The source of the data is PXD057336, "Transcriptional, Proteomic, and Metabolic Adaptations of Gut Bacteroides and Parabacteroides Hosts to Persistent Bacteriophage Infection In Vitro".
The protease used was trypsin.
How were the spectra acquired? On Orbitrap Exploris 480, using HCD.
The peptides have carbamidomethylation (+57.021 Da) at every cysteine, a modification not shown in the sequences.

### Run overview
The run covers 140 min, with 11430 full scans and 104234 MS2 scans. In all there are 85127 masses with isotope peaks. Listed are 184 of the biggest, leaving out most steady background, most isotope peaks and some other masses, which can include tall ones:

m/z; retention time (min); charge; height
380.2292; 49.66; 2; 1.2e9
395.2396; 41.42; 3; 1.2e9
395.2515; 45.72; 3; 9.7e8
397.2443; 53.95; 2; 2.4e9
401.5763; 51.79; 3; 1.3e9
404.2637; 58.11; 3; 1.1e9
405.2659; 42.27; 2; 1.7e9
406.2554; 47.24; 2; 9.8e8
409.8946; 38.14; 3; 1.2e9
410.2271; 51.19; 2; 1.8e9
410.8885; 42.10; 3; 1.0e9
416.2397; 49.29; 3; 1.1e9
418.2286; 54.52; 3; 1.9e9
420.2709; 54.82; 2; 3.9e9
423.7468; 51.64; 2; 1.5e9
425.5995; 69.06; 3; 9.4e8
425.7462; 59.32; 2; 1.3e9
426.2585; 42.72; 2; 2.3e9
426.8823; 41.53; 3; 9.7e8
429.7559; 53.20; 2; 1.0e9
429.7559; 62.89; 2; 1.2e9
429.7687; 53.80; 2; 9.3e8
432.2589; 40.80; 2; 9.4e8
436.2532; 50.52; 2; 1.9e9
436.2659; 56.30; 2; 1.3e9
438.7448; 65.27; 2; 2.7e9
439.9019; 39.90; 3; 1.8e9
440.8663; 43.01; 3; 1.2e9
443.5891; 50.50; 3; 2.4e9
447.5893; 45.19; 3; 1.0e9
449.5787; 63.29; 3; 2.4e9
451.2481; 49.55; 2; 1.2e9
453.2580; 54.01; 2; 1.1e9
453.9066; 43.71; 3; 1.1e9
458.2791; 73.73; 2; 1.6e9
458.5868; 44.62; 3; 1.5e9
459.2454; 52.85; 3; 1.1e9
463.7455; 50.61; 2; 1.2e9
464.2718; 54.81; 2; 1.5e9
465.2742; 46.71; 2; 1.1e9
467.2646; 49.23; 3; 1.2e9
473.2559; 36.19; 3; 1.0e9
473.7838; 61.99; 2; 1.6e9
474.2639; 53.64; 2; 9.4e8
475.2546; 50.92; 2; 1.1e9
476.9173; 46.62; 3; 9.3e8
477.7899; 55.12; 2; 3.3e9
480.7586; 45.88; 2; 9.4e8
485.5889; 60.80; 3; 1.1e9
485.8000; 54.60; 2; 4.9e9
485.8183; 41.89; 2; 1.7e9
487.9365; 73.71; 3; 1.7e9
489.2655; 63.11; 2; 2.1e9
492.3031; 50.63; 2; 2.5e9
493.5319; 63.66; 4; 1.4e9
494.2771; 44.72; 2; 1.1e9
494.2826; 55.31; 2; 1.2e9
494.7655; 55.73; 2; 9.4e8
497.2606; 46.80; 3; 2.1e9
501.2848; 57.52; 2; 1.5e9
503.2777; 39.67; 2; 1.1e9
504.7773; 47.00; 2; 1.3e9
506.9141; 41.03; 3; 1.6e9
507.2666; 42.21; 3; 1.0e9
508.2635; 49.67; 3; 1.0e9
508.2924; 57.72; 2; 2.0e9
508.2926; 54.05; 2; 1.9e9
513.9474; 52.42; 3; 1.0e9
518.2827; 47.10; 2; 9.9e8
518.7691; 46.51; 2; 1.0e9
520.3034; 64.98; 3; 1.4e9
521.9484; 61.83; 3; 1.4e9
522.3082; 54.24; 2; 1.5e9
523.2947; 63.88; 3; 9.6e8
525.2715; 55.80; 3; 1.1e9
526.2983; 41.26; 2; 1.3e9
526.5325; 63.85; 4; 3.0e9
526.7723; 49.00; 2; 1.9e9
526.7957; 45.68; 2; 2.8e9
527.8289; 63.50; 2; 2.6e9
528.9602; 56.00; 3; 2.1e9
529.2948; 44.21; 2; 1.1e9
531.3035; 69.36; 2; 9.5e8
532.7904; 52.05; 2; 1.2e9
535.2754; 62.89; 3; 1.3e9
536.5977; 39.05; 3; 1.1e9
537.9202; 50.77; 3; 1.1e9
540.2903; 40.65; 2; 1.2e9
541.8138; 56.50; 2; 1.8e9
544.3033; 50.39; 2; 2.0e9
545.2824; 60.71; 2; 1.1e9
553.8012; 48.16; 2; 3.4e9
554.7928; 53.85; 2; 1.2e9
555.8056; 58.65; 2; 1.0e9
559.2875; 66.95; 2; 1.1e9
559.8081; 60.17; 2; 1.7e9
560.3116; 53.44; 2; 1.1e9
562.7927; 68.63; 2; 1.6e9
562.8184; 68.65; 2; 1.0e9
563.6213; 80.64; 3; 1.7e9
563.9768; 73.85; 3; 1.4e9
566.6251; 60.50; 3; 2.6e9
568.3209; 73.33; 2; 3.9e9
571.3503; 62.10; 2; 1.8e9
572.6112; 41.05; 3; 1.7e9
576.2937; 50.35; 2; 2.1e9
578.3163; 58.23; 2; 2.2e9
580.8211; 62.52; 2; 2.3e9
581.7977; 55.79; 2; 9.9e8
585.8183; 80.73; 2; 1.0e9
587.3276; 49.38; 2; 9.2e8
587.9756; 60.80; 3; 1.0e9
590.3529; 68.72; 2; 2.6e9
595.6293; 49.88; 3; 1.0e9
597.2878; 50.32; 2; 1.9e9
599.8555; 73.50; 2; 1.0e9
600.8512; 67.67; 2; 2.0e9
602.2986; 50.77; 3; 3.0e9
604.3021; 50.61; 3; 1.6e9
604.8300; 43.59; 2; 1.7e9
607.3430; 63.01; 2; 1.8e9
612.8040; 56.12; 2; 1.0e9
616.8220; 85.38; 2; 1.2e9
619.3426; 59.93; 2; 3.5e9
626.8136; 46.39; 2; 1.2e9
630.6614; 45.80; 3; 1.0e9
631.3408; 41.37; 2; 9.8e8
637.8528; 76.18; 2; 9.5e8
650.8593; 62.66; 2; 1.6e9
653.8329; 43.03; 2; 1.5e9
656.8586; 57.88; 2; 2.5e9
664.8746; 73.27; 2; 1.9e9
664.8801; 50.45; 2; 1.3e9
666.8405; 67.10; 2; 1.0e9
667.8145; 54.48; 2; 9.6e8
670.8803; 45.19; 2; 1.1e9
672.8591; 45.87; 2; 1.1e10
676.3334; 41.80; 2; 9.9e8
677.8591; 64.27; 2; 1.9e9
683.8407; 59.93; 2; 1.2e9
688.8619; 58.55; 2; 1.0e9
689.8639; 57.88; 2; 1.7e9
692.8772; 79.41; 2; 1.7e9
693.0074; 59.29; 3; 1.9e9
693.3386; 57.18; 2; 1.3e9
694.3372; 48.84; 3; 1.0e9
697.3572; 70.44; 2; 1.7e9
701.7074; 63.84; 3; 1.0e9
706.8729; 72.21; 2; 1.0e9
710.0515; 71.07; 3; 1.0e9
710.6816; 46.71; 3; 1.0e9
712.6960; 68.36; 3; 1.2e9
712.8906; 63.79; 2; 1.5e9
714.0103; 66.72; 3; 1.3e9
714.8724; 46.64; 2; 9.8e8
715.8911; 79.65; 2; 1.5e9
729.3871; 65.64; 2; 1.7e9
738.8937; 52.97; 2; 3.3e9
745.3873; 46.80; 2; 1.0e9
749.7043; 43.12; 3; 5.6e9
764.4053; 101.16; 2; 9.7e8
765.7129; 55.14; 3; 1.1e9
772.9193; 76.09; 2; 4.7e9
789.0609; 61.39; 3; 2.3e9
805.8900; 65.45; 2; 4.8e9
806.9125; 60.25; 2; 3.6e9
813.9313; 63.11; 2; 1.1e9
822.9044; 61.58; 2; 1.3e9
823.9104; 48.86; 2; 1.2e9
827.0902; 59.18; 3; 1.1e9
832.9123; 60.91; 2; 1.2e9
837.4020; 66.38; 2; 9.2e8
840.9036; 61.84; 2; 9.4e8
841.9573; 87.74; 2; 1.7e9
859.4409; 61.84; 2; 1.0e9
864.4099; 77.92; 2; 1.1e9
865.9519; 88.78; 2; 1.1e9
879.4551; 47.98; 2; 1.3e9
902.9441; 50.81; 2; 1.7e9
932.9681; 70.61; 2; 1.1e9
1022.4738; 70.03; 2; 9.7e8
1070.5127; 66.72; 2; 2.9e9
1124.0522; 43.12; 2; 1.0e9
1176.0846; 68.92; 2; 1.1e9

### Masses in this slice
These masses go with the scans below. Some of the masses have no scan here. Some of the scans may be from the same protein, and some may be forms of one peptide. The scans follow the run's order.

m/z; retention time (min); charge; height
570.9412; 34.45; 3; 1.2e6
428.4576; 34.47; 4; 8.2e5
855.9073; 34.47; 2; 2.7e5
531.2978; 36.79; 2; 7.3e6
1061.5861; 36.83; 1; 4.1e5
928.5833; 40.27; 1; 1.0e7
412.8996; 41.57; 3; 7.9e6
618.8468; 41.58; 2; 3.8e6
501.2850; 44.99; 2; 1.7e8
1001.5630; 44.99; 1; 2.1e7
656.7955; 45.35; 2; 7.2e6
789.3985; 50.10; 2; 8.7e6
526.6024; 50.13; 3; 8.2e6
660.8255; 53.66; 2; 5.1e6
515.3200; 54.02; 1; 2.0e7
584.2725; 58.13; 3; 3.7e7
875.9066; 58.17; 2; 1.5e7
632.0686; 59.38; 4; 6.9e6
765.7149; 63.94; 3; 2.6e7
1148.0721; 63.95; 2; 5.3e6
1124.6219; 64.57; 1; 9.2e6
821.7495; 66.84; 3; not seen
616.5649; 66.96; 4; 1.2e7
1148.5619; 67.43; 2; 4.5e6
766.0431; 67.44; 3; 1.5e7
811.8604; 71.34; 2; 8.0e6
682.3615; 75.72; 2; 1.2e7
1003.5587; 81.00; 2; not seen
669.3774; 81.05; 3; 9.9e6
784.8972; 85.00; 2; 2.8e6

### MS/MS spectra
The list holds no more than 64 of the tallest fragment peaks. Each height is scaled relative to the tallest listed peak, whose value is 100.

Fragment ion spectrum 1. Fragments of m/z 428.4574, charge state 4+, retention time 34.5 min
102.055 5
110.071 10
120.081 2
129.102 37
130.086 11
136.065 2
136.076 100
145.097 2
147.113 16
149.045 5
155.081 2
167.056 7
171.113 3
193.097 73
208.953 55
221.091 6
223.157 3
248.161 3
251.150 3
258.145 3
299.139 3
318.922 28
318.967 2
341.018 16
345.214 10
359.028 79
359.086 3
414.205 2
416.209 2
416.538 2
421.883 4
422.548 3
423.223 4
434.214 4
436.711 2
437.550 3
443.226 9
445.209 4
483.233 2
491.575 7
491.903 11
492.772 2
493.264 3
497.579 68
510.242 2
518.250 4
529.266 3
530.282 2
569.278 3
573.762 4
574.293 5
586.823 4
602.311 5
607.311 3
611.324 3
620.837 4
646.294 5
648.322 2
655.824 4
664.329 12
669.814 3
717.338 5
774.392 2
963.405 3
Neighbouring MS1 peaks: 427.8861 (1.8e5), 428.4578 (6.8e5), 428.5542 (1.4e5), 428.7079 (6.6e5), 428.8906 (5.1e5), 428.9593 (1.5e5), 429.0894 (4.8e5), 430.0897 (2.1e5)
Peptide matches:
- GYYNRPDKDEQPTK (prob. 99%)
Protein: Precorrin-3B C(17)-methyltransferase (cobJ, A0AAQ0LNB2, Bacteroides intestinalis)
Assigned peaks: 147.113 (y1+) | 248.161 (y2+) | 345.214 (y3+) | 602.311 (y5+) | 717.338 (y6+) | 423.223 (y7++) | 529.266 (y9++) | 607.311 (y10++) | 664.329 (y11++) | 443.226 (y11+++) | 497.579 (y12+++) | 414.205 (y13++++) | 221.091 (b2+) | 129.102 (y1-H2O+) | 130.086 (y1-NH3+) | 655.824 (y11-NH3++) | 193.097 (a2+) | 434.214 (internal YNR) | 483.233 (internal NRPD) | 102.055 (imm. E) | 136.076 (imm. Y)

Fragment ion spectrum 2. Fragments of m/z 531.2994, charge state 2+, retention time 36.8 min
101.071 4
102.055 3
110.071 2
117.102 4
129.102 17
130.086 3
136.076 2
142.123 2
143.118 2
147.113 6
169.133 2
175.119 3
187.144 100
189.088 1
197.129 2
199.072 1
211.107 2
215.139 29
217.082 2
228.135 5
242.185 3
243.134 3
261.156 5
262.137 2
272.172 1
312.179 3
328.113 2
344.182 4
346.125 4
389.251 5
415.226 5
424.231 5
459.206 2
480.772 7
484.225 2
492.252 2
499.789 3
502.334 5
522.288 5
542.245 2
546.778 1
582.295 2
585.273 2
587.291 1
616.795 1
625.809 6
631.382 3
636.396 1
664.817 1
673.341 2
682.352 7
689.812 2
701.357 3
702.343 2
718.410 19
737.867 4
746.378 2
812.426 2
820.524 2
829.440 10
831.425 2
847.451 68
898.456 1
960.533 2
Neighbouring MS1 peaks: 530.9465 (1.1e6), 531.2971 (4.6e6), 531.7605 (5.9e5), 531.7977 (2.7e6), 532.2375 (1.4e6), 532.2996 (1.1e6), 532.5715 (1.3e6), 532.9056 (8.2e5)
Peptide matches:
- TIESELKNK (prob. 90%)
Protein: Precorrin-3B C(17)-methyltransferase (cobJ, A0AAQ0LNB2, Bacteroides intestinalis)
Assigned peaks: 147.113 (y1+) | 261.156 (y2+) | 389.251 (y3+) | 502.334 (y4+) | 631.382 (y5+) | 718.410 (y6+) | 847.451 (y7+) | 424.231 (y7++) | 960.533 (y8+) | 480.772 (y8++) | 215.139 (b2+) | 344.182 (b3+) | 673.341 (b6+) | 129.102 (y1-H2O+) | 130.086 (y1-NH3+) | 829.440 (y7-H2O+) | 415.226 (y7-H2O++) | 197.129 (b2-H2O+) | 542.245 (b5-H2O+) | 898.456 (b8-NH3+) | 187.144 (a2+) | 522.288 (p-H2O++) | 189.088 (internal ES-CO) | 199.072 (internal ES-H2O) | 217.082 (internal ES) | 242.185 (internal LK) | 243.134 (internal IE) | 328.113 (internal ESE-H2O) | 346.125 (internal ESE) | 459.206 (internal IESE) | 102.055 (imm. E)

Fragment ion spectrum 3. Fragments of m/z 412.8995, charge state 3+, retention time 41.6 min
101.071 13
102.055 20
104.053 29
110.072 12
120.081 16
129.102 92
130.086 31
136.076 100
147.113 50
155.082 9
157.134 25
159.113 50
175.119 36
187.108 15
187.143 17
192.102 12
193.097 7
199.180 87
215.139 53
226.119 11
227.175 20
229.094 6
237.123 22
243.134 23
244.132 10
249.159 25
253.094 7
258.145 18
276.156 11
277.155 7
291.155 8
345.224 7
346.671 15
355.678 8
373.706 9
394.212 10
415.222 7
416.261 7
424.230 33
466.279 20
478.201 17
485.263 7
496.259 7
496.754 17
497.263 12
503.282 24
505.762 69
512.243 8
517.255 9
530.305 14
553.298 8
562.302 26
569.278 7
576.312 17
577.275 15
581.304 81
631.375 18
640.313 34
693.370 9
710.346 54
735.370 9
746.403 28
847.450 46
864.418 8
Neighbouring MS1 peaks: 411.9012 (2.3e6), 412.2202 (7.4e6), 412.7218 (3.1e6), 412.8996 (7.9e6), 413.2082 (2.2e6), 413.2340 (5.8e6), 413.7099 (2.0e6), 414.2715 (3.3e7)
Peptide matches:
- LLYTDKGAVEK (prob. 99%)
Protein: Precorrin-3B C(17)-methyltransferase (cobJ, A0AAQ0LNB2, Bacteroides intestinalis)
Assigned peaks: 147.113 (y1+) | 276.156 (y2+) | 503.282 (y5+) | 631.375 (y6+) | 746.403 (y7+) | 373.706 (y7++) | 847.450 (y8+) | 424.230 (y8++) | 505.762 (y9++) | 562.302 (y10++) | 227.175 (b2+) | 129.102 (y1-H2O+) | 130.086 (y1-NH3+) | 258.145 (y2-H2O+) | 415.222 (y8-H2O++) | 496.754 (y9-H2O++) | 553.298 (y10-H2O++) | 199.180 (a2+) | 249.159 (internal LY-CO) | 277.155 (internal LY) | 102.055 (imm. E) | 136.076 (imm. Y)
Probable co-eluting peptide: DHPQVMNAAVR (3+, m/z 413.21): 175.119 (y1+) | 253.094 (b2+) | 345.224 (y3+) | 416.261 (y4+) | 478.201 (b4+) | 530.305 (y5+) | 577.275 (b5+)

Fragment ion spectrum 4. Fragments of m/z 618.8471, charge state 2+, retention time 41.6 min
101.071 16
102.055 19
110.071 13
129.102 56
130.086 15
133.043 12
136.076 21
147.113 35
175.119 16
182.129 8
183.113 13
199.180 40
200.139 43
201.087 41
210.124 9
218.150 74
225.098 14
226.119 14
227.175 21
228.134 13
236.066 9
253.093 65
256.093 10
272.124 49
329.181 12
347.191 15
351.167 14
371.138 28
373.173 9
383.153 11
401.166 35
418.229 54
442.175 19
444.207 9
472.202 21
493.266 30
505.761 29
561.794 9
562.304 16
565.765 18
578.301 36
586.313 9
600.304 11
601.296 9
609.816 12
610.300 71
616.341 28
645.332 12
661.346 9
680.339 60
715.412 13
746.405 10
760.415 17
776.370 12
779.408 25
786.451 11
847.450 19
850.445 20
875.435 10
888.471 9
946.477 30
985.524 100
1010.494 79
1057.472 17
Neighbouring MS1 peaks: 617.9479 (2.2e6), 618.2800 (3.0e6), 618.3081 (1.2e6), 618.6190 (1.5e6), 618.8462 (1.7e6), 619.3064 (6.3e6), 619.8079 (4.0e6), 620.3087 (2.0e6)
Same neutral mass as scan 3, in a different charge state and at about the same time. The peaks in common include that scan's b2+, y1+, y7+, y8+, y9++ and y10++.
Peptide matches:
- LLYTDKGAVEK (prob. 90%)
Protein: Precorrin-3B C(17)-methyltransferase (cobJ, A0AAQ0LNB2, Bacteroides intestinalis)
Assigned peaks: 147.113 (y1+) | 746.405 (y7+) | 847.450 (y8+) | 505.761 (y9++) | 562.304 (y10++) | 227.175 (b2+) | 129.102 (y1-H2O+) | 130.086 (y1-NH3+) | 199.180 (a2+) | 102.055 (imm. E) | 136.076 (imm. Y)
Probable co-eluting peptide: DHPQVMNAAVR (2+, m/z 619.31): 175.119 (y1+) | 253.093 (b2+) | 661.346 (y6+) | 760.415 (y7+) | 888.471 (y8+) | 985.524 (y9+)

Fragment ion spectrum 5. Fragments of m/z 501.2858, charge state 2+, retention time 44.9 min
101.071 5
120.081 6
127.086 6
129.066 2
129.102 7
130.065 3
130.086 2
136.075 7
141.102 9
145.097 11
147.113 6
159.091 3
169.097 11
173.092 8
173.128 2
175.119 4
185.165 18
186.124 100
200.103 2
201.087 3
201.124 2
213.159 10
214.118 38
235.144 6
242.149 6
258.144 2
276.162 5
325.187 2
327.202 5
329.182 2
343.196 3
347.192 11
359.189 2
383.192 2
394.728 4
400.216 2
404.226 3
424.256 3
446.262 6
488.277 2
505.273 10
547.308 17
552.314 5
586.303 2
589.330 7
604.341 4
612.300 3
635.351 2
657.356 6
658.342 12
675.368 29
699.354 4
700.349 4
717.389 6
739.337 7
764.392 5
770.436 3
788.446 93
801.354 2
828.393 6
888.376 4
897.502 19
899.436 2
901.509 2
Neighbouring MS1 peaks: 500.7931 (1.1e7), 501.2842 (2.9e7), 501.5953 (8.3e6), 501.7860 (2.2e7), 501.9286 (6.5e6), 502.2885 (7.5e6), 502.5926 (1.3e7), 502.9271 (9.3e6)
Peptide matches:
- NVIQTVAEK (prob. 99%)
Protein: Alkaline phosphatase (DWZ95_19410, A0A415AK96, Bacteroides intestinalis)
Assigned peaks: 147.113 (y1+) | 347.192 (y3+) | 446.262 (y4+) | 547.308 (y5+) | 675.368 (y6+) | 788.446 (y7+) | 394.728 (y7++) | 214.118 (b2+) | 327.202 (b3+) | 129.102 (y1-H2O+) | 130.086 (y1-NH3+) | 258.144 (y2-H2O+) | 329.182 (y3-H2O+) | 657.356 (y6-H2O+) | 658.342 (y6-NH3+) | 770.436 (y7-H2O+) | 186.124 (a2+) | 173.092 (internal AE-CO) | 173.128 (internal TV-CO) | 185.165 (internal VI-CO) | 201.087 (internal AE) | 201.124 (internal TV) | 213.159 (internal VI) | 242.149 (internal IQ) | 325.187 (internal IQT-H2O) | 343.196 (internal IQT) | 400.216 (internal QTVA) | 101.071 (imm. Q)
Probable co-eluting peptide: IHTSFNQAVTATGR (3+, m/z 501.60): 175.119 (y1+) | 404.226 (y4+) | 505.273 (y5+) | 604.341 (y6+) | 899.436 (b8+)

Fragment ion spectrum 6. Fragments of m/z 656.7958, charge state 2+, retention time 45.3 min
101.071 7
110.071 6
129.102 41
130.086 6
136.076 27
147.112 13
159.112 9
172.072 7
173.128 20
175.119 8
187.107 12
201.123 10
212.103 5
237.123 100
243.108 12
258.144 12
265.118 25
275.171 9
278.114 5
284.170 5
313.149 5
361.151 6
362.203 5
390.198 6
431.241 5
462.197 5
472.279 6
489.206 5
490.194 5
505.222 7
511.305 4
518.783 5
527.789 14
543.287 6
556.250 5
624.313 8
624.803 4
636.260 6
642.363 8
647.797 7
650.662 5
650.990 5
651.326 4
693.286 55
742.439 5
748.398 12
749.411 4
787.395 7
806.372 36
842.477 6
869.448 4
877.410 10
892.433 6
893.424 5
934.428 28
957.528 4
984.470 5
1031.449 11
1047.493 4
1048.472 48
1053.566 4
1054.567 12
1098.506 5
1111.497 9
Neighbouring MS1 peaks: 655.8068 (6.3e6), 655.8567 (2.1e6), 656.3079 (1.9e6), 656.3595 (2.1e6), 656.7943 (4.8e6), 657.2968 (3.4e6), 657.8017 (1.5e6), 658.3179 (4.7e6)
Peptide matches:
- TYNGAIGMDDQK (prob. 99%)
Protein: Alkaline phosphatase (DWZ95_19410, A0A415AK96, Bacteroides intestinalis)
Assigned peaks: 147.112 (y1+) | 275.171 (y2+) | 390.198 (y3+) | 505.222 (y4+) | 636.260 (y5+) | 693.286 (y6+) | 806.372 (y7+) | 877.410 (y8+) | 934.428 (y9+) | 1048.472 (y10+) | 265.118 (b2+) | 129.102 (y1-H2O+) | 130.086 (y1-NH3+) | 258.144 (y2-NH3+) | 1031.449 (y10-NH3+) | 361.151 (b3-H2O+) | 489.206 (b5-H2O+) | 490.194 (b5-NH3+) | 237.123 (a2+) | 172.072 (internal NG) | 243.108 (internal NGA) | 278.114 (internal YN) | 101.071 (imm. Q) | 136.076 (imm. Y)

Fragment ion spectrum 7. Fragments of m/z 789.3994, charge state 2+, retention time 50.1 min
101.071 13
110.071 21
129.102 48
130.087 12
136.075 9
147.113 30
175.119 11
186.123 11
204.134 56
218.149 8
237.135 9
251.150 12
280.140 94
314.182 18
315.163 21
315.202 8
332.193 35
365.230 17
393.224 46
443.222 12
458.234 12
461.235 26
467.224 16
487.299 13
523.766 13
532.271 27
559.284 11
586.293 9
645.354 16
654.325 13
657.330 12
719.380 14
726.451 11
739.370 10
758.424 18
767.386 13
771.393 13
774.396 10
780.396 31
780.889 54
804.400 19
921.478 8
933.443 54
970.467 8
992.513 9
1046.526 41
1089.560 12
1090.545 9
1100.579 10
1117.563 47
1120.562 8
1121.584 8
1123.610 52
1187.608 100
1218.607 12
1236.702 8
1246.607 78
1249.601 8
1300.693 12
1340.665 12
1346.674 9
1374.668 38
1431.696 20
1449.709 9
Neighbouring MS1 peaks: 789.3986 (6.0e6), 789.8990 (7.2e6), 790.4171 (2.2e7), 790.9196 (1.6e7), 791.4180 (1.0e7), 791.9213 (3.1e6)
Peptide matches:
- TRAEQAFELAEQGK (prob. 99%)
Protein: Precorrin-3B C(17)-methyltransferase (cobJ, A0AAQ0LNB2, Bacteroides intestinalis)
Assigned peaks: 147.113 (y1+) | 204.134 (y2+) | 332.193 (y3+) | 461.235 (y4+) | 532.271 (y5+) | 645.354 (y6+) | 774.396 (y7+) | 992.513 (y9+) | 1120.562 (y10+) | 1249.601 (y11+) | 458.234 (b4+) | 586.293 (b5+) | 657.330 (b6+) | 804.400 (b7+) | 933.443 (b8+) | 467.224 (b8++) | 1046.526 (b9+) | 523.766 (b9++) | 1117.563 (b10+) | 559.284 (b10++) | 1246.607 (b11+) | 1374.668 (b12+) | 1431.696 (b13+) | 129.102 (y1-H2O+) | 130.087 (y1-NH3+) | 186.123 (y2-H2O+) | 314.182 (y3-H2O+) | 315.163 (y3-NH3+) | 443.222 (y4-H2O+) | 1218.607 (a11+) | 1346.674 (a12+) | 780.396 (p-H2O++) | 780.889 (p-NH3++) | 101.071 (imm. Q)

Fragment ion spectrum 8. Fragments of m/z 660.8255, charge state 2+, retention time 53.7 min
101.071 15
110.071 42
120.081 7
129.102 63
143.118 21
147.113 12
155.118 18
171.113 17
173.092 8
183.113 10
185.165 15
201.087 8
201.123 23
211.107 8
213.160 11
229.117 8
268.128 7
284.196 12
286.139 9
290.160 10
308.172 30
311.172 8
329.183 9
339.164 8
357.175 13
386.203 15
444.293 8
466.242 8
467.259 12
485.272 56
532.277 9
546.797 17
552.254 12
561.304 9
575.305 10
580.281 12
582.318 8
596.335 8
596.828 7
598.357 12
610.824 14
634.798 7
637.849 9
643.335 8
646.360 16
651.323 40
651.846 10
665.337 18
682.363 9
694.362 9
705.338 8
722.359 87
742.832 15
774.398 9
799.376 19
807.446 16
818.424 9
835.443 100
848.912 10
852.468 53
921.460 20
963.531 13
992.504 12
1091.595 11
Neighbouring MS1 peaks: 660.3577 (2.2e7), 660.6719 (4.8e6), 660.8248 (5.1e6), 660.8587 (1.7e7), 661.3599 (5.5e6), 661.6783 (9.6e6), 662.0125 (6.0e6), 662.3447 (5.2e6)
Against scan 7, the neutral mass is about 257.15 Da lighter. Shared peaks include that scan's y1+, y5+, y7+ and y9+. Shifted by that mass: that scan's b4+ to 201.087 (b2+ here).
Peptide matches:
- AEQAFELAEQGK (prob. 90%)
Protein: Precorrin-3B C(17)-methyltransferase (cobJ, A0AAQ0LNB2, Bacteroides intestinalis)
Assigned peaks: 147.113 (y1+) | 532.277 (y5+) | 774.398 (y7+) | 921.460 (y8+) | 992.504 (y9+) | 201.087 (b2+) | 129.102 (y1-H2O+) | 173.092 (a2+) | 101.071 (imm. Q) | 120.081 (imm. F)

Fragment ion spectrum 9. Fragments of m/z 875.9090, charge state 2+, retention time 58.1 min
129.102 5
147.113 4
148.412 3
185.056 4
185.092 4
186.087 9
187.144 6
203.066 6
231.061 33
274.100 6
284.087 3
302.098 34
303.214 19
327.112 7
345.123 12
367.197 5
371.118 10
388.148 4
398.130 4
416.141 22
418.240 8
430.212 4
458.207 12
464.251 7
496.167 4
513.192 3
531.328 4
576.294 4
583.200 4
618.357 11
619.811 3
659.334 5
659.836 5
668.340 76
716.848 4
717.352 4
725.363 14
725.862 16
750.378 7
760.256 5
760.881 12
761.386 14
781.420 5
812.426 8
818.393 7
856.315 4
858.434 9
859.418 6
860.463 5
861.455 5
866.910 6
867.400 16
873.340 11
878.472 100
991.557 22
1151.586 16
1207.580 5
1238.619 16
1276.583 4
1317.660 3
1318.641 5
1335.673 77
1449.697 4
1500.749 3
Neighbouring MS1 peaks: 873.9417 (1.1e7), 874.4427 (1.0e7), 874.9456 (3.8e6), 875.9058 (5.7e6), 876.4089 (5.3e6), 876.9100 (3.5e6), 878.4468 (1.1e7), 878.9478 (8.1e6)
Peptide matches:
- DDANPSCLPYSIDRK (prob. 99%)
Protein: Alkaline phosphatase (DWZ95_19410, A0A415AK96, Bacteroides intestinalis)
Assigned peaks: 147.113 (y1+) | 303.214 (y2+) | 418.240 (y3+) | 531.328 (y4+) | 618.357 (y5+) | 781.420 (y6+) | 878.472 (y7+) | 991.557 (y8+) | 1151.586 (y9+) | 576.294 (y9++) | 1238.619 (y10+) | 619.811 (y10++) | 1335.673 (y11+) | 668.340 (y11++) | 725.363 (y12++) | 760.881 (y13++) | 818.393 (y14++) | 231.061 (b2+) | 302.098 (b3+) | 416.141 (b4+) | 513.192 (b5+) | 760.256 (b7+) | 873.340 (b8+) | 129.102 (y1-H2O+) | 860.463 (y7-H2O+) | 1317.660 (y11-H2O+) | 1318.641 (y11-NH3+) | 659.334 (y11-H2O++) | 716.848 (y12-NH3++) | 284.087 (b3-H2O+) | 398.130 (b4-H2O+) | 496.167 (b5-NH3+) | 583.200 (b6-NH3+) | 856.315 (b8-NH3+) | 203.066 (a2+) | 274.100 (a3+) | 388.148 (a4+) | 867.400 (p-NH3++) | 185.092 (internal PS) | 186.087 (internal AN) | 327.112 (internal PSC-H2O) | 345.123 (internal PSC) | 458.207 (internal PSCL) | 659.836 (y11-H2O++ iso1) | 717.352 (y12-NH3++ iso1) | 725.862 (y12++ iso1) | 761.386 (y13++ iso1)

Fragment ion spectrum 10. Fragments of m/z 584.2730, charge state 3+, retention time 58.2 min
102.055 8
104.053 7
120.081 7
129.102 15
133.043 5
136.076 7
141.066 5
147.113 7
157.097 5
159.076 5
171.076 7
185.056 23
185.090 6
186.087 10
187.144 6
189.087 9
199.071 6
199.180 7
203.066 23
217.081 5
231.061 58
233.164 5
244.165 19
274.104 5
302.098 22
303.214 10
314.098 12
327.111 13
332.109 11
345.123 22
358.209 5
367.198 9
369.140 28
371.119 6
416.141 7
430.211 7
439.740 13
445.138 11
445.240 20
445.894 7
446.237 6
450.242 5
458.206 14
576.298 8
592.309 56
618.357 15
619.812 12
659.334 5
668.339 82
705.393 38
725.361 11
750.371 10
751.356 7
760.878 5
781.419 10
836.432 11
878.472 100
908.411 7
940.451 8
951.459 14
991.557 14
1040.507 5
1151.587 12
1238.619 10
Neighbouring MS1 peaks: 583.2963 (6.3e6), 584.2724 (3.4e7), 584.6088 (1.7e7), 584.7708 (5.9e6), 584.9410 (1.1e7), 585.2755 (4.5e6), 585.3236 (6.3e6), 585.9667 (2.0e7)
Same neutral mass as scan 9, at another charge and at about the same time. Shared peaks include that scan's y8+, y9+, y9++, y10+, y10++, y11++, y12++ and y13++.
Peptide matches:
- DDANPSCLPYSIDRK (prob. 99%)
Protein: Alkaline phosphatase (DWZ95_19410, A0A415AK96, Bacteroides intestinalis)
Assigned peaks: 147.113 (y1+) | 303.214 (y2+) | 618.357 (y5+) | 781.419 (y6+) | 878.472 (y7+) | 439.740 (y7++) | 991.557 (y8+) | 1151.587 (y9+) | 576.298 (y9++) | 1238.619 (y10+) | 619.812 (y10++) | 668.339 (y11++) | 725.361 (y12++) | 760.878 (y13++) | 231.061 (b2+) | 302.098 (b3+) | 416.141 (b4+) | 129.102 (y1-H2O+) | 659.334 (y11-H2O++) | 203.066 (a2+) | 274.104 (a3+) | 157.097 (internal PS-CO) | 185.090 (internal PS) | 186.087 (internal AN) | 327.111 (internal PSC-H2O) | 345.123 (internal PSC) | 458.206 (internal PSCL) | 133.043 (imm. C(cam)) | 136.076 (imm. Y)
Probable co-eluting peptide: ESDMLFSNPK (2+, m/z 584.27): 217.081 (b2+) | 244.165 (y2+) | 332.109 (b3+) | 358.209 (y3+) | 445.240 (y4+) | 592.309 (y5+) | 705.393 (y6+) | 836.432 (y7+) | 951.459 (y8+)

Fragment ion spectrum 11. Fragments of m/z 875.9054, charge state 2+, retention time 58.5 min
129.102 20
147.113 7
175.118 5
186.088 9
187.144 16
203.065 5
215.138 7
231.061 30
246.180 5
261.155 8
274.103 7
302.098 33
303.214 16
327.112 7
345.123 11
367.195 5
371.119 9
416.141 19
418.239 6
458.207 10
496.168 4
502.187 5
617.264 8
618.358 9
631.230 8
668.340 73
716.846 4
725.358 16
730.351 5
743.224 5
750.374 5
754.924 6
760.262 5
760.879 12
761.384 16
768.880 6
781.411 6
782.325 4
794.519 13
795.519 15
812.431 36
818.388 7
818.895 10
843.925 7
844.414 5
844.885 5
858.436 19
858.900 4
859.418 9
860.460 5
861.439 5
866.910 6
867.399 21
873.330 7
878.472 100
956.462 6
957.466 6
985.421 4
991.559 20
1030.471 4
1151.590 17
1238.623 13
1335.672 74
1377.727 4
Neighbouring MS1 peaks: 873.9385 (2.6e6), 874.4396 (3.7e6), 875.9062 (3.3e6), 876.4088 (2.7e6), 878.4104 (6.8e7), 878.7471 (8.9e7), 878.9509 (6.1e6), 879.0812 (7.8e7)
Same neutral mass as scan 10, at another charge and at about the same time. Recurring here: scan 10's y6+, y7+, y8+, y9+, y10+, y11++, y12++ and y13++.
Peptide matches:
- DDANPSCLPYSIDRK (prob. 99%)
Protein: Alkaline phosphatase (DWZ95_19410, A0A415AK96, Bacteroides intestinalis)
Assigned peaks: 147.113 (y1+) | 303.214 (y2+) | 418.239 (y3+) | 618.358 (y5+) | 781.411 (y6+) | 878.472 (y7+) | 991.559 (y8+) | 1151.590 (y9+) | 1238.623 (y10+) | 1335.672 (y11+) | 668.340 (y11++) | 725.358 (y12++) | 760.879 (y13++) | 818.388 (y14++) | 231.061 (b2+) | 302.098 (b3+) | 416.141 (b4+) | 760.262 (b7+) | 873.330 (b8+) | 129.102 (y1-H2O+) | 860.460 (y7-H2O+) | 861.439 (y7-NH3+) | 716.846 (y12-NH3++) | 496.168 (b5-NH3+) | 743.224 (b7-NH3+) | 203.065 (a2+) | 274.103 (a3+) | 866.910 (p-H2O++) | 867.399 (p-NH3++) | 186.088 (internal AN) | 327.112 (internal PSC-H2O) | 345.123 (internal PSC) | 458.207 (internal PSCL) | 761.384 (y13++ iso1) | 818.895 (y14++ iso1)

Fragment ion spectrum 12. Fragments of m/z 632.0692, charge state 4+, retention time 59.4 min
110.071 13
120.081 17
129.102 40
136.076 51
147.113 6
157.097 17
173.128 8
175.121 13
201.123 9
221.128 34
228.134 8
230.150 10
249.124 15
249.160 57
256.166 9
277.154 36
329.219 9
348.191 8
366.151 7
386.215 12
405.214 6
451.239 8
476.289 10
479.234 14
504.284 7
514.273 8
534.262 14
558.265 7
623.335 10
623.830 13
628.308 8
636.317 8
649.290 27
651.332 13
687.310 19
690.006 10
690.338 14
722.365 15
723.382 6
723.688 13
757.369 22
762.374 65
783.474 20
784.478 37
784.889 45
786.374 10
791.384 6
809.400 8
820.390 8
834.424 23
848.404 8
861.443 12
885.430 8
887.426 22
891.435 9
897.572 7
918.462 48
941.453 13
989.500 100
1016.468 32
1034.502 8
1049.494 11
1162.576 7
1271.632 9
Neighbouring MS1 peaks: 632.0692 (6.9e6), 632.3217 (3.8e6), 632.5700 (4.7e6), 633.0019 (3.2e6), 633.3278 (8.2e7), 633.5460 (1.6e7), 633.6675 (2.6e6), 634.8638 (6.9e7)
Peptide matches:
- VGVTTSVSVDHATPAAFYAHQPNR (prob. 99%)
Protein: Alkaline phosphatase (DWZ95_19410, A0A415AK96, Bacteroides intestinalis)
Assigned peaks: 175.121 (y1+) | 386.215 (y3+) | 514.273 (y4+) | 651.332 (y5+) | 722.365 (y6+) | 885.430 (y7+) | 1271.632 (y11+) | 636.317 (y11++) | 848.404 (y15++) | 941.453 (y17++) | 1034.502 (y19++) | 690.006 (y19+++) | 723.688 (y20+++) | 757.369 (y21+++) | 809.400 (y23+++) | 157.097 (b2+) | 256.166 (b3+) | 249.124 (y4-NH3++) | 129.102 (a2+) | 110.071 (imm. H) | 120.081 (imm. F) | 136.076 (imm. Y) | 690.338 (y19+++ iso1)

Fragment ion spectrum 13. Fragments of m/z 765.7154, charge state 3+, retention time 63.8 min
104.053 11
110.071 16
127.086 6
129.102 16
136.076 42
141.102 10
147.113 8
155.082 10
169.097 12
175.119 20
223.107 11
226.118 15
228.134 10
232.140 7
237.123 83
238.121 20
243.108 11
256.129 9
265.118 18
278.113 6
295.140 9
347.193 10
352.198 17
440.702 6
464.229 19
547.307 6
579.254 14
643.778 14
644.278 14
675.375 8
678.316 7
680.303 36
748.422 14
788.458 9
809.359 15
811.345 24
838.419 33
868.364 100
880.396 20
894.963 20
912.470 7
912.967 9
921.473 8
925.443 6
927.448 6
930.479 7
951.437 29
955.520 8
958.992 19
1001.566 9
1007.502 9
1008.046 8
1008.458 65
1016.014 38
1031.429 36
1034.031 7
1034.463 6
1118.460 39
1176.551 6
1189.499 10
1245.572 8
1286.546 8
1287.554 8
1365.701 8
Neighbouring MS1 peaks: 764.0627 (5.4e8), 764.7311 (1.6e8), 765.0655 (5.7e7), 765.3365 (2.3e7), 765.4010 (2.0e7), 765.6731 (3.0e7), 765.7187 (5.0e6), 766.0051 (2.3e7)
Against scan 5, this peptide measures about 1293.57 Da heavier. Recurring here: that scan's y1+, y3+, y5+, y6+ and y7+.
Peptide matches:
- TYNGAIGMDDQKNVIQTVAEK (prob. 99%)
Protein: Alkaline phosphatase (DWZ95_19410, A0A415AK96, Bacteroides intestinalis)
Assigned peaks: 147.113 (y1+) | 347.193 (y3+) | 547.307 (y5+) | 675.375 (y6+) | 788.458 (y7+) | 1001.566 (y9+) | 838.419 (y15++) | 894.963 (y16++) | 930.479 (y17++) | 958.992 (y18++) | 1016.014 (y19++) | 265.118 (b2+) | 925.443 (b17++) | 129.102 (y1-H2O+) | 921.473 (y17-H2O++) | 1007.502 (y19-NH3++) | 237.123 (a2+) | 243.108 (internal NGA) | 104.053 (imm. M) | 136.076 (imm. Y)
Probable co-eluting peptide: TLHPDNMAAGPASYGMTDTMGR (3+, m/z 765.34): 175.119 (y1+) | 232.140 (y2+) | 352.198 (b3+) | 464.229 (y4+) | 579.254 (y5+) | 678.316 (b6+) | 680.303 (y6+) | 809.359 (b7+) | 811.345 (y7+) | 868.364 (y8+) | 880.396 (b8+) | 951.437 (b9+) | 1008.458 (b10+) | 1031.429 (y9+) | 1118.460 (y10+) | 1176.551 (b12+) | 1189.499 (y11+) | 1286.546 (y12+)

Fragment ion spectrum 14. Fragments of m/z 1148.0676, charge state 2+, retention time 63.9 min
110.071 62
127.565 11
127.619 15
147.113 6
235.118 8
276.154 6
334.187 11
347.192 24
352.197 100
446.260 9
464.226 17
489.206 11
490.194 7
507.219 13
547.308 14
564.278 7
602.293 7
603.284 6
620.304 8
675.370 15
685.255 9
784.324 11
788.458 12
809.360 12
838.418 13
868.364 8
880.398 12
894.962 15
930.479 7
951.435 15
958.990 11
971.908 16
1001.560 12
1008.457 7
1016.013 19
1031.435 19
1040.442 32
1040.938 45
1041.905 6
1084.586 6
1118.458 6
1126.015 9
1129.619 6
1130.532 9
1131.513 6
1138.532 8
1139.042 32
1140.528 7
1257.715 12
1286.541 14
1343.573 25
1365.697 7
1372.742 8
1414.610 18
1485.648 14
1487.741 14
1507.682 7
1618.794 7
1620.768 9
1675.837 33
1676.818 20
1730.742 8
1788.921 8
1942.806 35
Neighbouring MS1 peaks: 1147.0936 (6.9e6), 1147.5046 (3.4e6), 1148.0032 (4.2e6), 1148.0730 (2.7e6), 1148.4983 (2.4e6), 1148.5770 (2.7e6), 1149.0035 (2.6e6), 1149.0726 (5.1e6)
The same neutral mass as scan 13, in a different charge state and at about the same time. Shared peaks include that scan's y6+, y7+, y9+, y15++, y16++, y17++, y18++ and y19++.
Peptide matches:
- TYNGAIGMDDQKNVIQTVAEK (prob. 99%)
Protein: Alkaline phosphatase (DWZ95_19410, A0A415AK96, Bacteroides intestinalis)
Assigned peaks: 147.113 (y1+) | 276.154 (y2+) | 347.192 (y3+) | 446.260 (y4+) | 547.308 (y5+) | 675.370 (y6+) | 788.458 (y7+) | 1001.560 (y9+) | 1257.715 (y11+) | 1372.742 (y12+) | 1675.837 (y15+) | 838.418 (y15++) | 1788.921 (y16+) | 894.962 (y16++) | 930.479 (y17++) | 958.990 (y18++) | 1016.013 (y19++) | 507.219 (b5+) | 620.304 (b6+) | 1507.682 (b14+) | 1620.768 (b15+) | 489.206 (b5-H2O+) | 490.194 (b5-NH3+) | 602.293 (b6-H2O+)
Probable co-eluting peptide: TLHPDNMAAGPASYGMTDTMGR (2+, m/z 1147.50): 352.197 (b3+) | 464.226 (y4+) | 564.278 (b5+) | 809.360 (b7+) | 868.364 (y8+) | 880.398 (b8+) | 951.435 (b9+) | 1008.457 (b10+) | 1118.458 (y10+) | 1286.541 (y12+) | 1343.573 (y13+) | 1414.610 (y14+) | 1485.648 (y15+) | 1942.806 (y19+)

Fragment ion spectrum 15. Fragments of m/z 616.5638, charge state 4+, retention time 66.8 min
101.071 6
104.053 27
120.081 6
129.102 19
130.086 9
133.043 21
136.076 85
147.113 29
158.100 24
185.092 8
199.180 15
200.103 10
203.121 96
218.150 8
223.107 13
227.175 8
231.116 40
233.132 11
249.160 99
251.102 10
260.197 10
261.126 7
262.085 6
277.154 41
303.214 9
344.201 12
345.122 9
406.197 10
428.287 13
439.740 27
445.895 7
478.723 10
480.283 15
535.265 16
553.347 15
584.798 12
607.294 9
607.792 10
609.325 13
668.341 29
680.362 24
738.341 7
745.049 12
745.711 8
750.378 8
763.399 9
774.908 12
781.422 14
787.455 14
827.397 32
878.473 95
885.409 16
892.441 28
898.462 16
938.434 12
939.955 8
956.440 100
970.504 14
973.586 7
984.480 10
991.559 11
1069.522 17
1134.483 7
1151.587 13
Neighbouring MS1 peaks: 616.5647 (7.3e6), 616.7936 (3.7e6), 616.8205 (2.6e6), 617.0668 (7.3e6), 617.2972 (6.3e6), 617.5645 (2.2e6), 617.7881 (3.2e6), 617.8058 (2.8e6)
Relative to scan 9, the neutral mass is about 712.42 Da heavier. Shared peaks include scan 9's y1+, y2+, y6+, y7+, y8+, y9+ and y11++.
Peptide matches:
- MVLIQKDDANPSCLPYSIDRK (prob. 99%)
Protein: Alkaline phosphatase (DWZ95_19410, A0A415AK96, Bacteroides intestinalis)
Assigned peaks: 147.113 (y1+) | 303.214 (y2+) | 781.422 (y6+) | 878.473 (y7+) | 439.740 (y7++) | 991.559 (y8+) | 1151.587 (y9+) | 668.341 (y11++) | 445.895 (y11+++) | 939.955 (y16++) | 745.049 (y19+++) | 231.116 (b2+) | 344.201 (b3+) | 129.102 (y1-H2O+) | 130.086 (y1-NH3+) | 203.121 (a2+) | 185.092 (internal PS) | 199.180 (internal LI-CO) | 223.107 (internal YS-CO) | 227.175 (internal LI) | 251.102 (internal YS) | 261.126 (internal PY) | 345.122 (internal PSC) | 101.071 (imm. Q) | 104.053 (imm. M) | 133.043 (imm. C(cam)) | 136.076 (imm. Y)
Probable co-eluting peptide: YLEM(+15.99)AEGYIK (2+, m/z 616.79): 260.197 (y2+) | 277.154 (b2+) | 406.197 (b3+) | 480.283 (y4+) | 609.325 (y5+) | 680.362 (y6+) | 827.397 (y7+) | 956.440 (y8+) | 1069.522 (y9+)

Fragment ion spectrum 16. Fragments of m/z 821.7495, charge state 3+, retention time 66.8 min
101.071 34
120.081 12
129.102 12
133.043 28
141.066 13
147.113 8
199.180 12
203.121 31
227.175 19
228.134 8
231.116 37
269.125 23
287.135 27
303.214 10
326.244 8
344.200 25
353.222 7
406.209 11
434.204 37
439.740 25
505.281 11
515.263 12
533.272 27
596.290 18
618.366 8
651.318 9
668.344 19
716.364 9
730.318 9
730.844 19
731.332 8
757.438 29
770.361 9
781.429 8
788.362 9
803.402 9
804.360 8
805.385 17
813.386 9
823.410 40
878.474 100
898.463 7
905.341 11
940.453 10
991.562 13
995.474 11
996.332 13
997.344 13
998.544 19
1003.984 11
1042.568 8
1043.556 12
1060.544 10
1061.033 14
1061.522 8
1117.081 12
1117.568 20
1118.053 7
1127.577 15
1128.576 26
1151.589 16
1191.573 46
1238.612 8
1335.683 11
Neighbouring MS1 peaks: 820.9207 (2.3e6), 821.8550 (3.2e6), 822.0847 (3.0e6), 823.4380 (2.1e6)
The same neutral mass as scan 15, in a different charge state and at about the same time. Shared peaks include scan 15's y1+, y2+, y6+, y7+, y7++, y8+, y9+ and y11++.
Peptide matches:
- MVLIQKDDANPSCLPYSIDRK (prob. 99%)
Protein: Alkaline phosphatase (DWZ95_19410, A0A415AK96, Bacteroides intestinalis)
Assigned peaks: 147.113 (y1+) | 303.214 (y2+) | 618.366 (y5+) | 781.429 (y6+) | 878.474 (y7+) | 439.740 (y7++) | 991.562 (y8+) | 1151.589 (y9+) | 1238.612 (y10+) | 1335.683 (y11+) | 668.344 (y11++) | 1003.984 (y17++) | 1117.081 (y19++) | 231.116 (b2+) | 344.200 (b3+) | 1128.576 (b10+) | 129.102 (y1-H2O+) | 716.364 (y12-H2O++) | 995.474 (y17-NH3++) | 203.121 (a2+) | 326.244 (internal VLI) | 101.071 (imm. Q) | 133.043 (imm. C(cam))

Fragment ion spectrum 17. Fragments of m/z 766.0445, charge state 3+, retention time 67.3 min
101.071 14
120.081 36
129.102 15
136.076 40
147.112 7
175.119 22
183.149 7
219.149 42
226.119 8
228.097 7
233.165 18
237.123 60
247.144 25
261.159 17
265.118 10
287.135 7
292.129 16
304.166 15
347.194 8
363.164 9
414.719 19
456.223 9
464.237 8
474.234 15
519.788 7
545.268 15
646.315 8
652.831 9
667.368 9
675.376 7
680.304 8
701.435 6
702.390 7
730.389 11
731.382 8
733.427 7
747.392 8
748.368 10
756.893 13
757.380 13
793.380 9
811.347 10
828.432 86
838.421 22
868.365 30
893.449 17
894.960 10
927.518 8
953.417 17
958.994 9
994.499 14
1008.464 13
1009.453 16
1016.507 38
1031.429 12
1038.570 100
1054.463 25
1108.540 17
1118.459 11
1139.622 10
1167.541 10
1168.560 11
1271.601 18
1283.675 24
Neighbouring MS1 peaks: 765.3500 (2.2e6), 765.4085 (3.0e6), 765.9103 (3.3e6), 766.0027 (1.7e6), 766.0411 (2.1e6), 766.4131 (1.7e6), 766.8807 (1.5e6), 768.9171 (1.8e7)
Relative to scan 13, this peptide measures about 0.99 Da heavier. Recurring here: that scan's b2+, y1+, y3+, y6+, y15++, y16++ and y18++. Shifted by that mass, divided by the ion's charge: scan 13's y19++ to 1016.507.
Peptide matches:
- TYN(+0.98)GAIGMDDQKNVIQTVAEK (prob. 80%)
Protein: Alkaline phosphatase (DWZ95_19410, A0A415AK96, Bacteroides intestinalis), if the peptide is right
Assigned peaks: 147.112 (y1+) | 347.194 (y3+) | 675.376 (y6+) | 838.421 (y15++) | 894.960 (y16++) | 958.994 (y18++) | 1016.507 (y19++) | 265.118 (b2+) | 129.102 (y1-H2O+) | 237.123 (a2+) | 101.071 (imm. Q) | 136.076 (imm. Y)

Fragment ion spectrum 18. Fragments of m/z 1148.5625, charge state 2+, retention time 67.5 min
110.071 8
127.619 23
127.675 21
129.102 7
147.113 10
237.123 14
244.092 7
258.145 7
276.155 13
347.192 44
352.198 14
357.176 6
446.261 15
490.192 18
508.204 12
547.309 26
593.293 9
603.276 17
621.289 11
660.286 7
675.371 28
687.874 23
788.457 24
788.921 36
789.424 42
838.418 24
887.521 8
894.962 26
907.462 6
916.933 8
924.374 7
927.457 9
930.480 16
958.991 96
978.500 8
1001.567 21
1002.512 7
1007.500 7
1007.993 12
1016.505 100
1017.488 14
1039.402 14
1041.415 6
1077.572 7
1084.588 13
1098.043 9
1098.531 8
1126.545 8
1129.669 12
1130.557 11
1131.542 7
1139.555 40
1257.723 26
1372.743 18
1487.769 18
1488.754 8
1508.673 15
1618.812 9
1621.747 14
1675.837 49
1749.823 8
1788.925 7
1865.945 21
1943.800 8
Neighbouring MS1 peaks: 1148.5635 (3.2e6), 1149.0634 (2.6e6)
Compared with scan 13, the neutral mass is about 0.99 Da heavier. The peaks in common include scan 13's y5+, y6+, y7+, y9+, y15++, y16++, y17++ and y18++. Shifted by that mass, divided by the ion's charge: scan 13's y19++ to 1016.505.
Peptide matches:
- TYN(+0.98)GAIGMDDQKNVIQTVAEK (prob. 99%)
Protein: Alkaline phosphatase (DWZ95_19410, A0A415AK96, Bacteroides intestinalis)
Assigned peaks: 147.113 (y1+) | 276.155 (y2+) | 347.192 (y3+) | 446.261 (y4+) | 547.309 (y5+) | 675.371 (y6+) | 788.457 (y7+) | 887.521 (y8+) | 1001.567 (y9+) | 1129.669 (y10+) | 1257.723 (y11+) | 1372.743 (y12+) | 1487.769 (y13+) | 1618.812 (y14+) | 1675.837 (y15+) | 838.418 (y15++) | 1788.925 (y16+) | 894.962 (y16++) | 930.480 (y17++) | 958.991 (y18++) | 1016.505 (y19++) | 1098.043 (y20++) | 508.204 (b5+) | 621.289 (b6+) | 924.374 (b9+) | 1039.402 (b10+) | 1508.673 (b14+) | 1621.747 (b15+) | 1749.823 (b16+) | 129.102 (y1-H2O+) | 258.145 (y2-H2O+) | 1007.500 (y19-H2O++) | 1007.993 (y19-NH3++) | 490.192 (b5-H2O+) | 603.276 (b6-H2O+) | 916.933 (b17-H2O++) | 237.123 (a2+) | 593.293 (a6+) | 1139.555 (p-H2O++) | 244.092 (internal DQ) | 357.176 (internal N(+0.98)GAI)

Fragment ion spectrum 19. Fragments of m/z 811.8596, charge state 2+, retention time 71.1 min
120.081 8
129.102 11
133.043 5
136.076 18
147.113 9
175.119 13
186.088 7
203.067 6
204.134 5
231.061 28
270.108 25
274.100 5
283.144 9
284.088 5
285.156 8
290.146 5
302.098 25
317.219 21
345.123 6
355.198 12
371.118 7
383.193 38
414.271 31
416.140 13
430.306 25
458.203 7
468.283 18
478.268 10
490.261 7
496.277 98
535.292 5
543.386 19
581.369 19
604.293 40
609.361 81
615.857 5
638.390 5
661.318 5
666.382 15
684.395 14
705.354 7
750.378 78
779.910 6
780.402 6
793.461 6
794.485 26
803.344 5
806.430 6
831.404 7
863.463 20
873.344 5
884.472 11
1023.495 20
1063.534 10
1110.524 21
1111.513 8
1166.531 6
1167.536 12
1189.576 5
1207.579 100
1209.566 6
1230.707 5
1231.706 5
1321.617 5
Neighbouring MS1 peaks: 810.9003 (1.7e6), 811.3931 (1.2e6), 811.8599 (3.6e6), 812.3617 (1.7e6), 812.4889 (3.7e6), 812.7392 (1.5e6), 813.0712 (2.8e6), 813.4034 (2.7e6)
Relative to scan 11, this peptide measures about 128.09 Da lighter. Recurring here: scan 11's b2+, b3+, b4+ and b8+. Shifted by that mass: that scan's y2+ to 175.119 (y1+ here), y3+ to 290.146 (y2+ here), y5+ to 490.261 (y4+ here), y7+ to 750.378 (y6+ here), y8+ to 863.463 (y7+ here).
Peptide matches:
- DDANPSCLPYSIDR (prob. 99%)
Protein: Alkaline phosphatase (DWZ95_19410, A0A415AK96, Bacteroides intestinalis)
Assigned peaks: 175.119 (y1+) | 290.146 (y2+) | 490.261 (y4+) | 750.378 (y6+) | 863.463 (y7+) | 1023.495 (y8+) | 1110.524 (y9+) | 1207.579 (y10+) | 604.293 (y10++) | 1321.617 (y11+) | 661.318 (y11++) | 231.061 (b2+) | 302.098 (b3+) | 416.140 (b4+) | 873.344 (b8+) | 1189.576 (y10-H2O+) | 284.088 (b3-H2O+) | 203.067 (a2+) | 274.100 (a3+) | 803.344 (p-NH3++) | 345.123 (internal PSC) | 458.203 (internal PSCL) | 133.043 (imm. C(cam)) | 136.076 (imm. Y)

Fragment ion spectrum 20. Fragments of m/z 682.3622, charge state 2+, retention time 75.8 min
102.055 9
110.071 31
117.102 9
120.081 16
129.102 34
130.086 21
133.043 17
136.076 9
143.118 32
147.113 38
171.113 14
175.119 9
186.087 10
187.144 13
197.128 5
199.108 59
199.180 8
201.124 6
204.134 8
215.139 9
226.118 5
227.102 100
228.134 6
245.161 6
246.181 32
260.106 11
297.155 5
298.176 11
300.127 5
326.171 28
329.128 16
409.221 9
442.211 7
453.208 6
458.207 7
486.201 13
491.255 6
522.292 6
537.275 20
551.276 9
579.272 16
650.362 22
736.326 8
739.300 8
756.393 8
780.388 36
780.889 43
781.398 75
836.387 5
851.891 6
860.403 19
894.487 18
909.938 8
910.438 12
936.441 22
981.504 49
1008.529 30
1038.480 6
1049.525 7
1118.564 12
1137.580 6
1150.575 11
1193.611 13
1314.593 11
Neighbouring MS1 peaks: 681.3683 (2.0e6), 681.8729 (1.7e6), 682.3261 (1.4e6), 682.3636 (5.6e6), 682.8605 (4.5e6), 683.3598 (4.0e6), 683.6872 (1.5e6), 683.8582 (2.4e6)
Peptide matches:
- GIGQNIMIQSFR (prob. 99%)
Protein: Precorrin-3B C(17)-methyltransferase (cobJ, A0AAQ0LNB2, Bacteroides intestinalis)
Assigned peaks: 175.119 (y1+) | 409.221 (y3+) | 537.275 (y4+) | 650.362 (y5+) | 781.398 (y6+) | 894.487 (y7+) | 1008.529 (y8+) | 1193.611 (y10+) | 171.113 (b2+) | 228.134 (b3+) | 453.208 (b5-NH3+) | 143.118 (a2+) | 120.081 (imm. F)

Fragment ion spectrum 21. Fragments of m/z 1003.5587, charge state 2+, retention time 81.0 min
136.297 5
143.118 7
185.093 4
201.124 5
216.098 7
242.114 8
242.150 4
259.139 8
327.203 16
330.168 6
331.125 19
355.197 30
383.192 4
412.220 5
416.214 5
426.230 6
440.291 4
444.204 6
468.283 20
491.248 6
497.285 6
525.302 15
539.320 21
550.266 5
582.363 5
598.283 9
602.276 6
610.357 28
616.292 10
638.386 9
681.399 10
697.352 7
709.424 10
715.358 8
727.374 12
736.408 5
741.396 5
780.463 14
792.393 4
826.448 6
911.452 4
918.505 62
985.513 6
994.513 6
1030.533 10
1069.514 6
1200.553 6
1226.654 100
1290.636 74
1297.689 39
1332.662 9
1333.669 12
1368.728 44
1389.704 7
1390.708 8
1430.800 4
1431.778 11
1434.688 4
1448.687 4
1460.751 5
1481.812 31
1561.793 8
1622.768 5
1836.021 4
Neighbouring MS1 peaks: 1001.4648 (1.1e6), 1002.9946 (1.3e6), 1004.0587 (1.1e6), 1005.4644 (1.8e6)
Peptide matches:
- AVPSGIIAAPVGFVHVQESK (prob. 99%)
Protein: Precorrin-3B C(17)-methyltransferase (cobJ, A0AAQ0LNB2, Bacteroides intestinalis)
Assigned peaks: 491.248 (y4+) | 727.374 (y6+) | 826.448 (y7+) | 1030.533 (y9+) | 1226.654 (y11+) | 1297.689 (y12+) | 1368.728 (y13+) | 1481.812 (y14+) | 918.505 (y18++) | 355.197 (b4+) | 412.220 (b5+) | 525.302 (b6+) | 638.386 (b7+) | 709.424 (b8+) | 780.463 (b9+) | 143.118 (a2+) | 327.203 (a4+) | 185.093 (internal PS) | 242.114 (internal PSG) | 468.283 (internal PSGII) | 539.320 (internal PSGIIA)

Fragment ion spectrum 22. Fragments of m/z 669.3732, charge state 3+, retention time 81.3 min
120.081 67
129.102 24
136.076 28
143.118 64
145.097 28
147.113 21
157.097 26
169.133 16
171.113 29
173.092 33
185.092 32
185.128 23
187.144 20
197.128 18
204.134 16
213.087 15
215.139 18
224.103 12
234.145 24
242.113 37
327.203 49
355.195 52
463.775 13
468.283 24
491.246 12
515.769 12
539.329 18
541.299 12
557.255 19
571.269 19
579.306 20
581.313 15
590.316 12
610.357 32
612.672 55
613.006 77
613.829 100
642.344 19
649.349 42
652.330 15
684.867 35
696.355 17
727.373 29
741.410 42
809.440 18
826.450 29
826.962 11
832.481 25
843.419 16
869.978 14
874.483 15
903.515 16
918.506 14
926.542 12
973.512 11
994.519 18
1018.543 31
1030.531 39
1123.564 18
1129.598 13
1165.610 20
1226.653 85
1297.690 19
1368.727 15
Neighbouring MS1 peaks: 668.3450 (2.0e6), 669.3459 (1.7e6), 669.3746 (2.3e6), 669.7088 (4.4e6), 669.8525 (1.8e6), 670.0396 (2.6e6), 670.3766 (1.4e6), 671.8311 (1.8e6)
Same neutral mass as scan 21, at another charge and at about the same time. Recurring here: scan 21's b4+, y4+, y6+, y9+, y11+, y12+, y13+ and y18++.
Peptide matches:
- AVPSGIIAAPVGFVHVQESK (prob. 99%)
Protein: Precorrin-3B C(17)-methyltransferase (cobJ, A0AAQ0LNB2, Bacteroides intestinalis)
Assigned peaks: 147.113 (y1+) | 234.145 (y2+) | 491.246 (y4+) | 590.316 (y5+) | 727.373 (y6+) | 973.512 (y8+) | 1030.531 (y9+) | 515.769 (y9++) | 1129.598 (y10+) | 1226.653 (y11+) | 613.829 (y11++) | 1297.690 (y12+) | 649.349 (y12++) | 1368.727 (y13+) | 684.867 (y13++) | 741.410 (y14++) | 869.978 (y17++) | 918.506 (y18++) | 612.672 (y18+++) | 171.113 (b2+) | 355.195 (b4+) | 129.102 (y1-H2O+) | 173.092 (y3-H2O++) | 143.118 (a2+) | 327.203 (a4+) | 157.097 (internal VG) | 169.133 (internal VP-CO) | 185.092 (internal PS) | 185.128 (internal IA) | 197.128 (internal VP) | 224.103 (internal PSG-H2O) | 242.113 (internal PSG) | 468.283 (internal PSGII) | 120.081 (imm. F) | 613.006 (y18+++ iso1)

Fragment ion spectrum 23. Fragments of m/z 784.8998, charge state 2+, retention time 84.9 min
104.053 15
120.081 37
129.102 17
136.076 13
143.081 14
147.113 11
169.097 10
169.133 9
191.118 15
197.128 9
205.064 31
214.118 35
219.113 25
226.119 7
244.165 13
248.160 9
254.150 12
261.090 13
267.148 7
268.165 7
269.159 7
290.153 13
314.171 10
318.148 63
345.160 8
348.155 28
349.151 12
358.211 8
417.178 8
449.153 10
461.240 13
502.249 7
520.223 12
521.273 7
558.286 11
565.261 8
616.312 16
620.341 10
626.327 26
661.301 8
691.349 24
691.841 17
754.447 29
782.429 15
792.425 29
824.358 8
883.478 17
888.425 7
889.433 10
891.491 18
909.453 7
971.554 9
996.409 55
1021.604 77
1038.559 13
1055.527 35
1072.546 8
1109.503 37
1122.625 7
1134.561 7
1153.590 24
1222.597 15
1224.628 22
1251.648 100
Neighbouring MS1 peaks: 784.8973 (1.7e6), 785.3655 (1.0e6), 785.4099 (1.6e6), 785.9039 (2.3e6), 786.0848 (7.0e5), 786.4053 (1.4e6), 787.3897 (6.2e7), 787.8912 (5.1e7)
Peptide matches:
- AAAMADFVTAVYNPK (prob. 90%)
Protein: Precorrin-3B C(17)-methyltransferase (cobJ, A0AAQ0LNB2, Bacteroides intestinalis)
Assigned peaks: 147.113 (y1+) | 244.165 (y2+) | 358.211 (y3+) | 521.273 (y4+) | 620.341 (y5+) | 792.425 (y7+) | 891.491 (y8+) | 1038.559 (y9+) | 1153.590 (y10+) | 1224.628 (y11+) | 143.081 (b2+) | 214.118 (b3+) | 345.160 (b4+) | 129.102 (y1-H2O+) | 104.053 (imm. M) | 120.081 (imm. F) | 136.076 (imm. Y)

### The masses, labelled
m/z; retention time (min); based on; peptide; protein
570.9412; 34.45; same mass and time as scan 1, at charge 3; GYYNRPDKDEQPTK; cobJ
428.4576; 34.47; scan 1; GYYNRPDKDEQPTK; cobJ
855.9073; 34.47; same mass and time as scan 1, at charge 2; GYYNRPDKDEQPTK; cobJ
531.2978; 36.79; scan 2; TIESELKNK; cobJ
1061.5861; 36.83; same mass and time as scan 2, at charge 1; TIESELKNK; cobJ
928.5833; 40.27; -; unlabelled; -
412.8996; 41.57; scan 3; LLYTDKGAVEK; cobJ
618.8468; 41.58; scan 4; LLYTDKGAVEK; cobJ
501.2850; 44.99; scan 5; NVIQTVAEK; Alkaline phosphatase (A0A415AK96)
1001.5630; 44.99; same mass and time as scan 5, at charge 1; NVIQTVAEK; Alkaline phosphatase (A0A415AK96)
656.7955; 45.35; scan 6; TYNGAIGMDDQK; Alkaline phosphatase (A0A415AK96)
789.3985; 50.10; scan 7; TRAEQAFELAEQGK; cobJ
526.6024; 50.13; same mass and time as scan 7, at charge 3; TRAEQAFELAEQGK; cobJ
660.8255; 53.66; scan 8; AEQAFELAEQGK; cobJ
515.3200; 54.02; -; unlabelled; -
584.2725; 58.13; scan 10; DDANPSCLPYSIDRK; Alkaline phosphatase (A0A415AK96)
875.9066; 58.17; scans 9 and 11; DDANPSCLPYSIDRK; Alkaline phosphatase (A0A415AK96)
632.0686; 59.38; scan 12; VGVTTSVSVDHATPAAFYAHQPNR; Alkaline phosphatase (A0A415AK96)
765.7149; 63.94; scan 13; TYNGAIGMDDQKNVIQTVAEK; Alkaline phosphatase (A0A415AK96)
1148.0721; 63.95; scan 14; TYNGAIGMDDQKNVIQTVAEK; Alkaline phosphatase (A0A415AK96)
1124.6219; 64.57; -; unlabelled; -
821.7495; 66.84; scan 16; MVLIQKDDANPSCLPYSIDRK; Alkaline phosphatase (A0A415AK96)
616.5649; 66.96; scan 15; MVLIQKDDANPSCLPYSIDRK; Alkaline phosphatase (A0A415AK96)
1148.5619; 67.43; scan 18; TYN(+0.98)GAIGMDDQKNVIQTVAEK; Alkaline phosphatase (A0A415AK96)
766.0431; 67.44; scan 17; TYN(+0.98)GAIGMDDQKNVIQTVAEK (uncertain); Alkaline phosphatase (A0A415AK96), if the peptide is right
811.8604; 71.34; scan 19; DDANPSCLPYSIDR; Alkaline phosphatase (A0A415AK96)
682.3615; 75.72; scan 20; GIGQNIMIQSFR; cobJ
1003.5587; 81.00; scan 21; AVPSGIIAAPVGFVHVQESK; cobJ
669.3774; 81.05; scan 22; AVPSGIIAAPVGFVHVQESK; cobJ
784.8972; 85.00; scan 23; AAAMADFVTAVYNPK; cobJ

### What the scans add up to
- Scans 1, 2, 3, 4, 7, 8, 20, 21, 22 and 23: 8 peptides of Precorrin-3B C(17)-methyltransferase (cobJ, A0AAQ0LNB2, Bacteroides intestinalis). These scans cover residues 63-76, 153-167, 244-278, 303-313 and 407-426 of its 472 residues.
- Scans 5, 6, 9, 10, 11, 12, 13, 14, 15, 16, 18 and 19: 7 peptides of Alkaline phosphatase (DWZ95_19410, A0A415AK96, Bacteroides intestinalis). These scans cover residues 93-113, 121-144 and 210-230 of its 466 residues. Scan 17 may belong here too.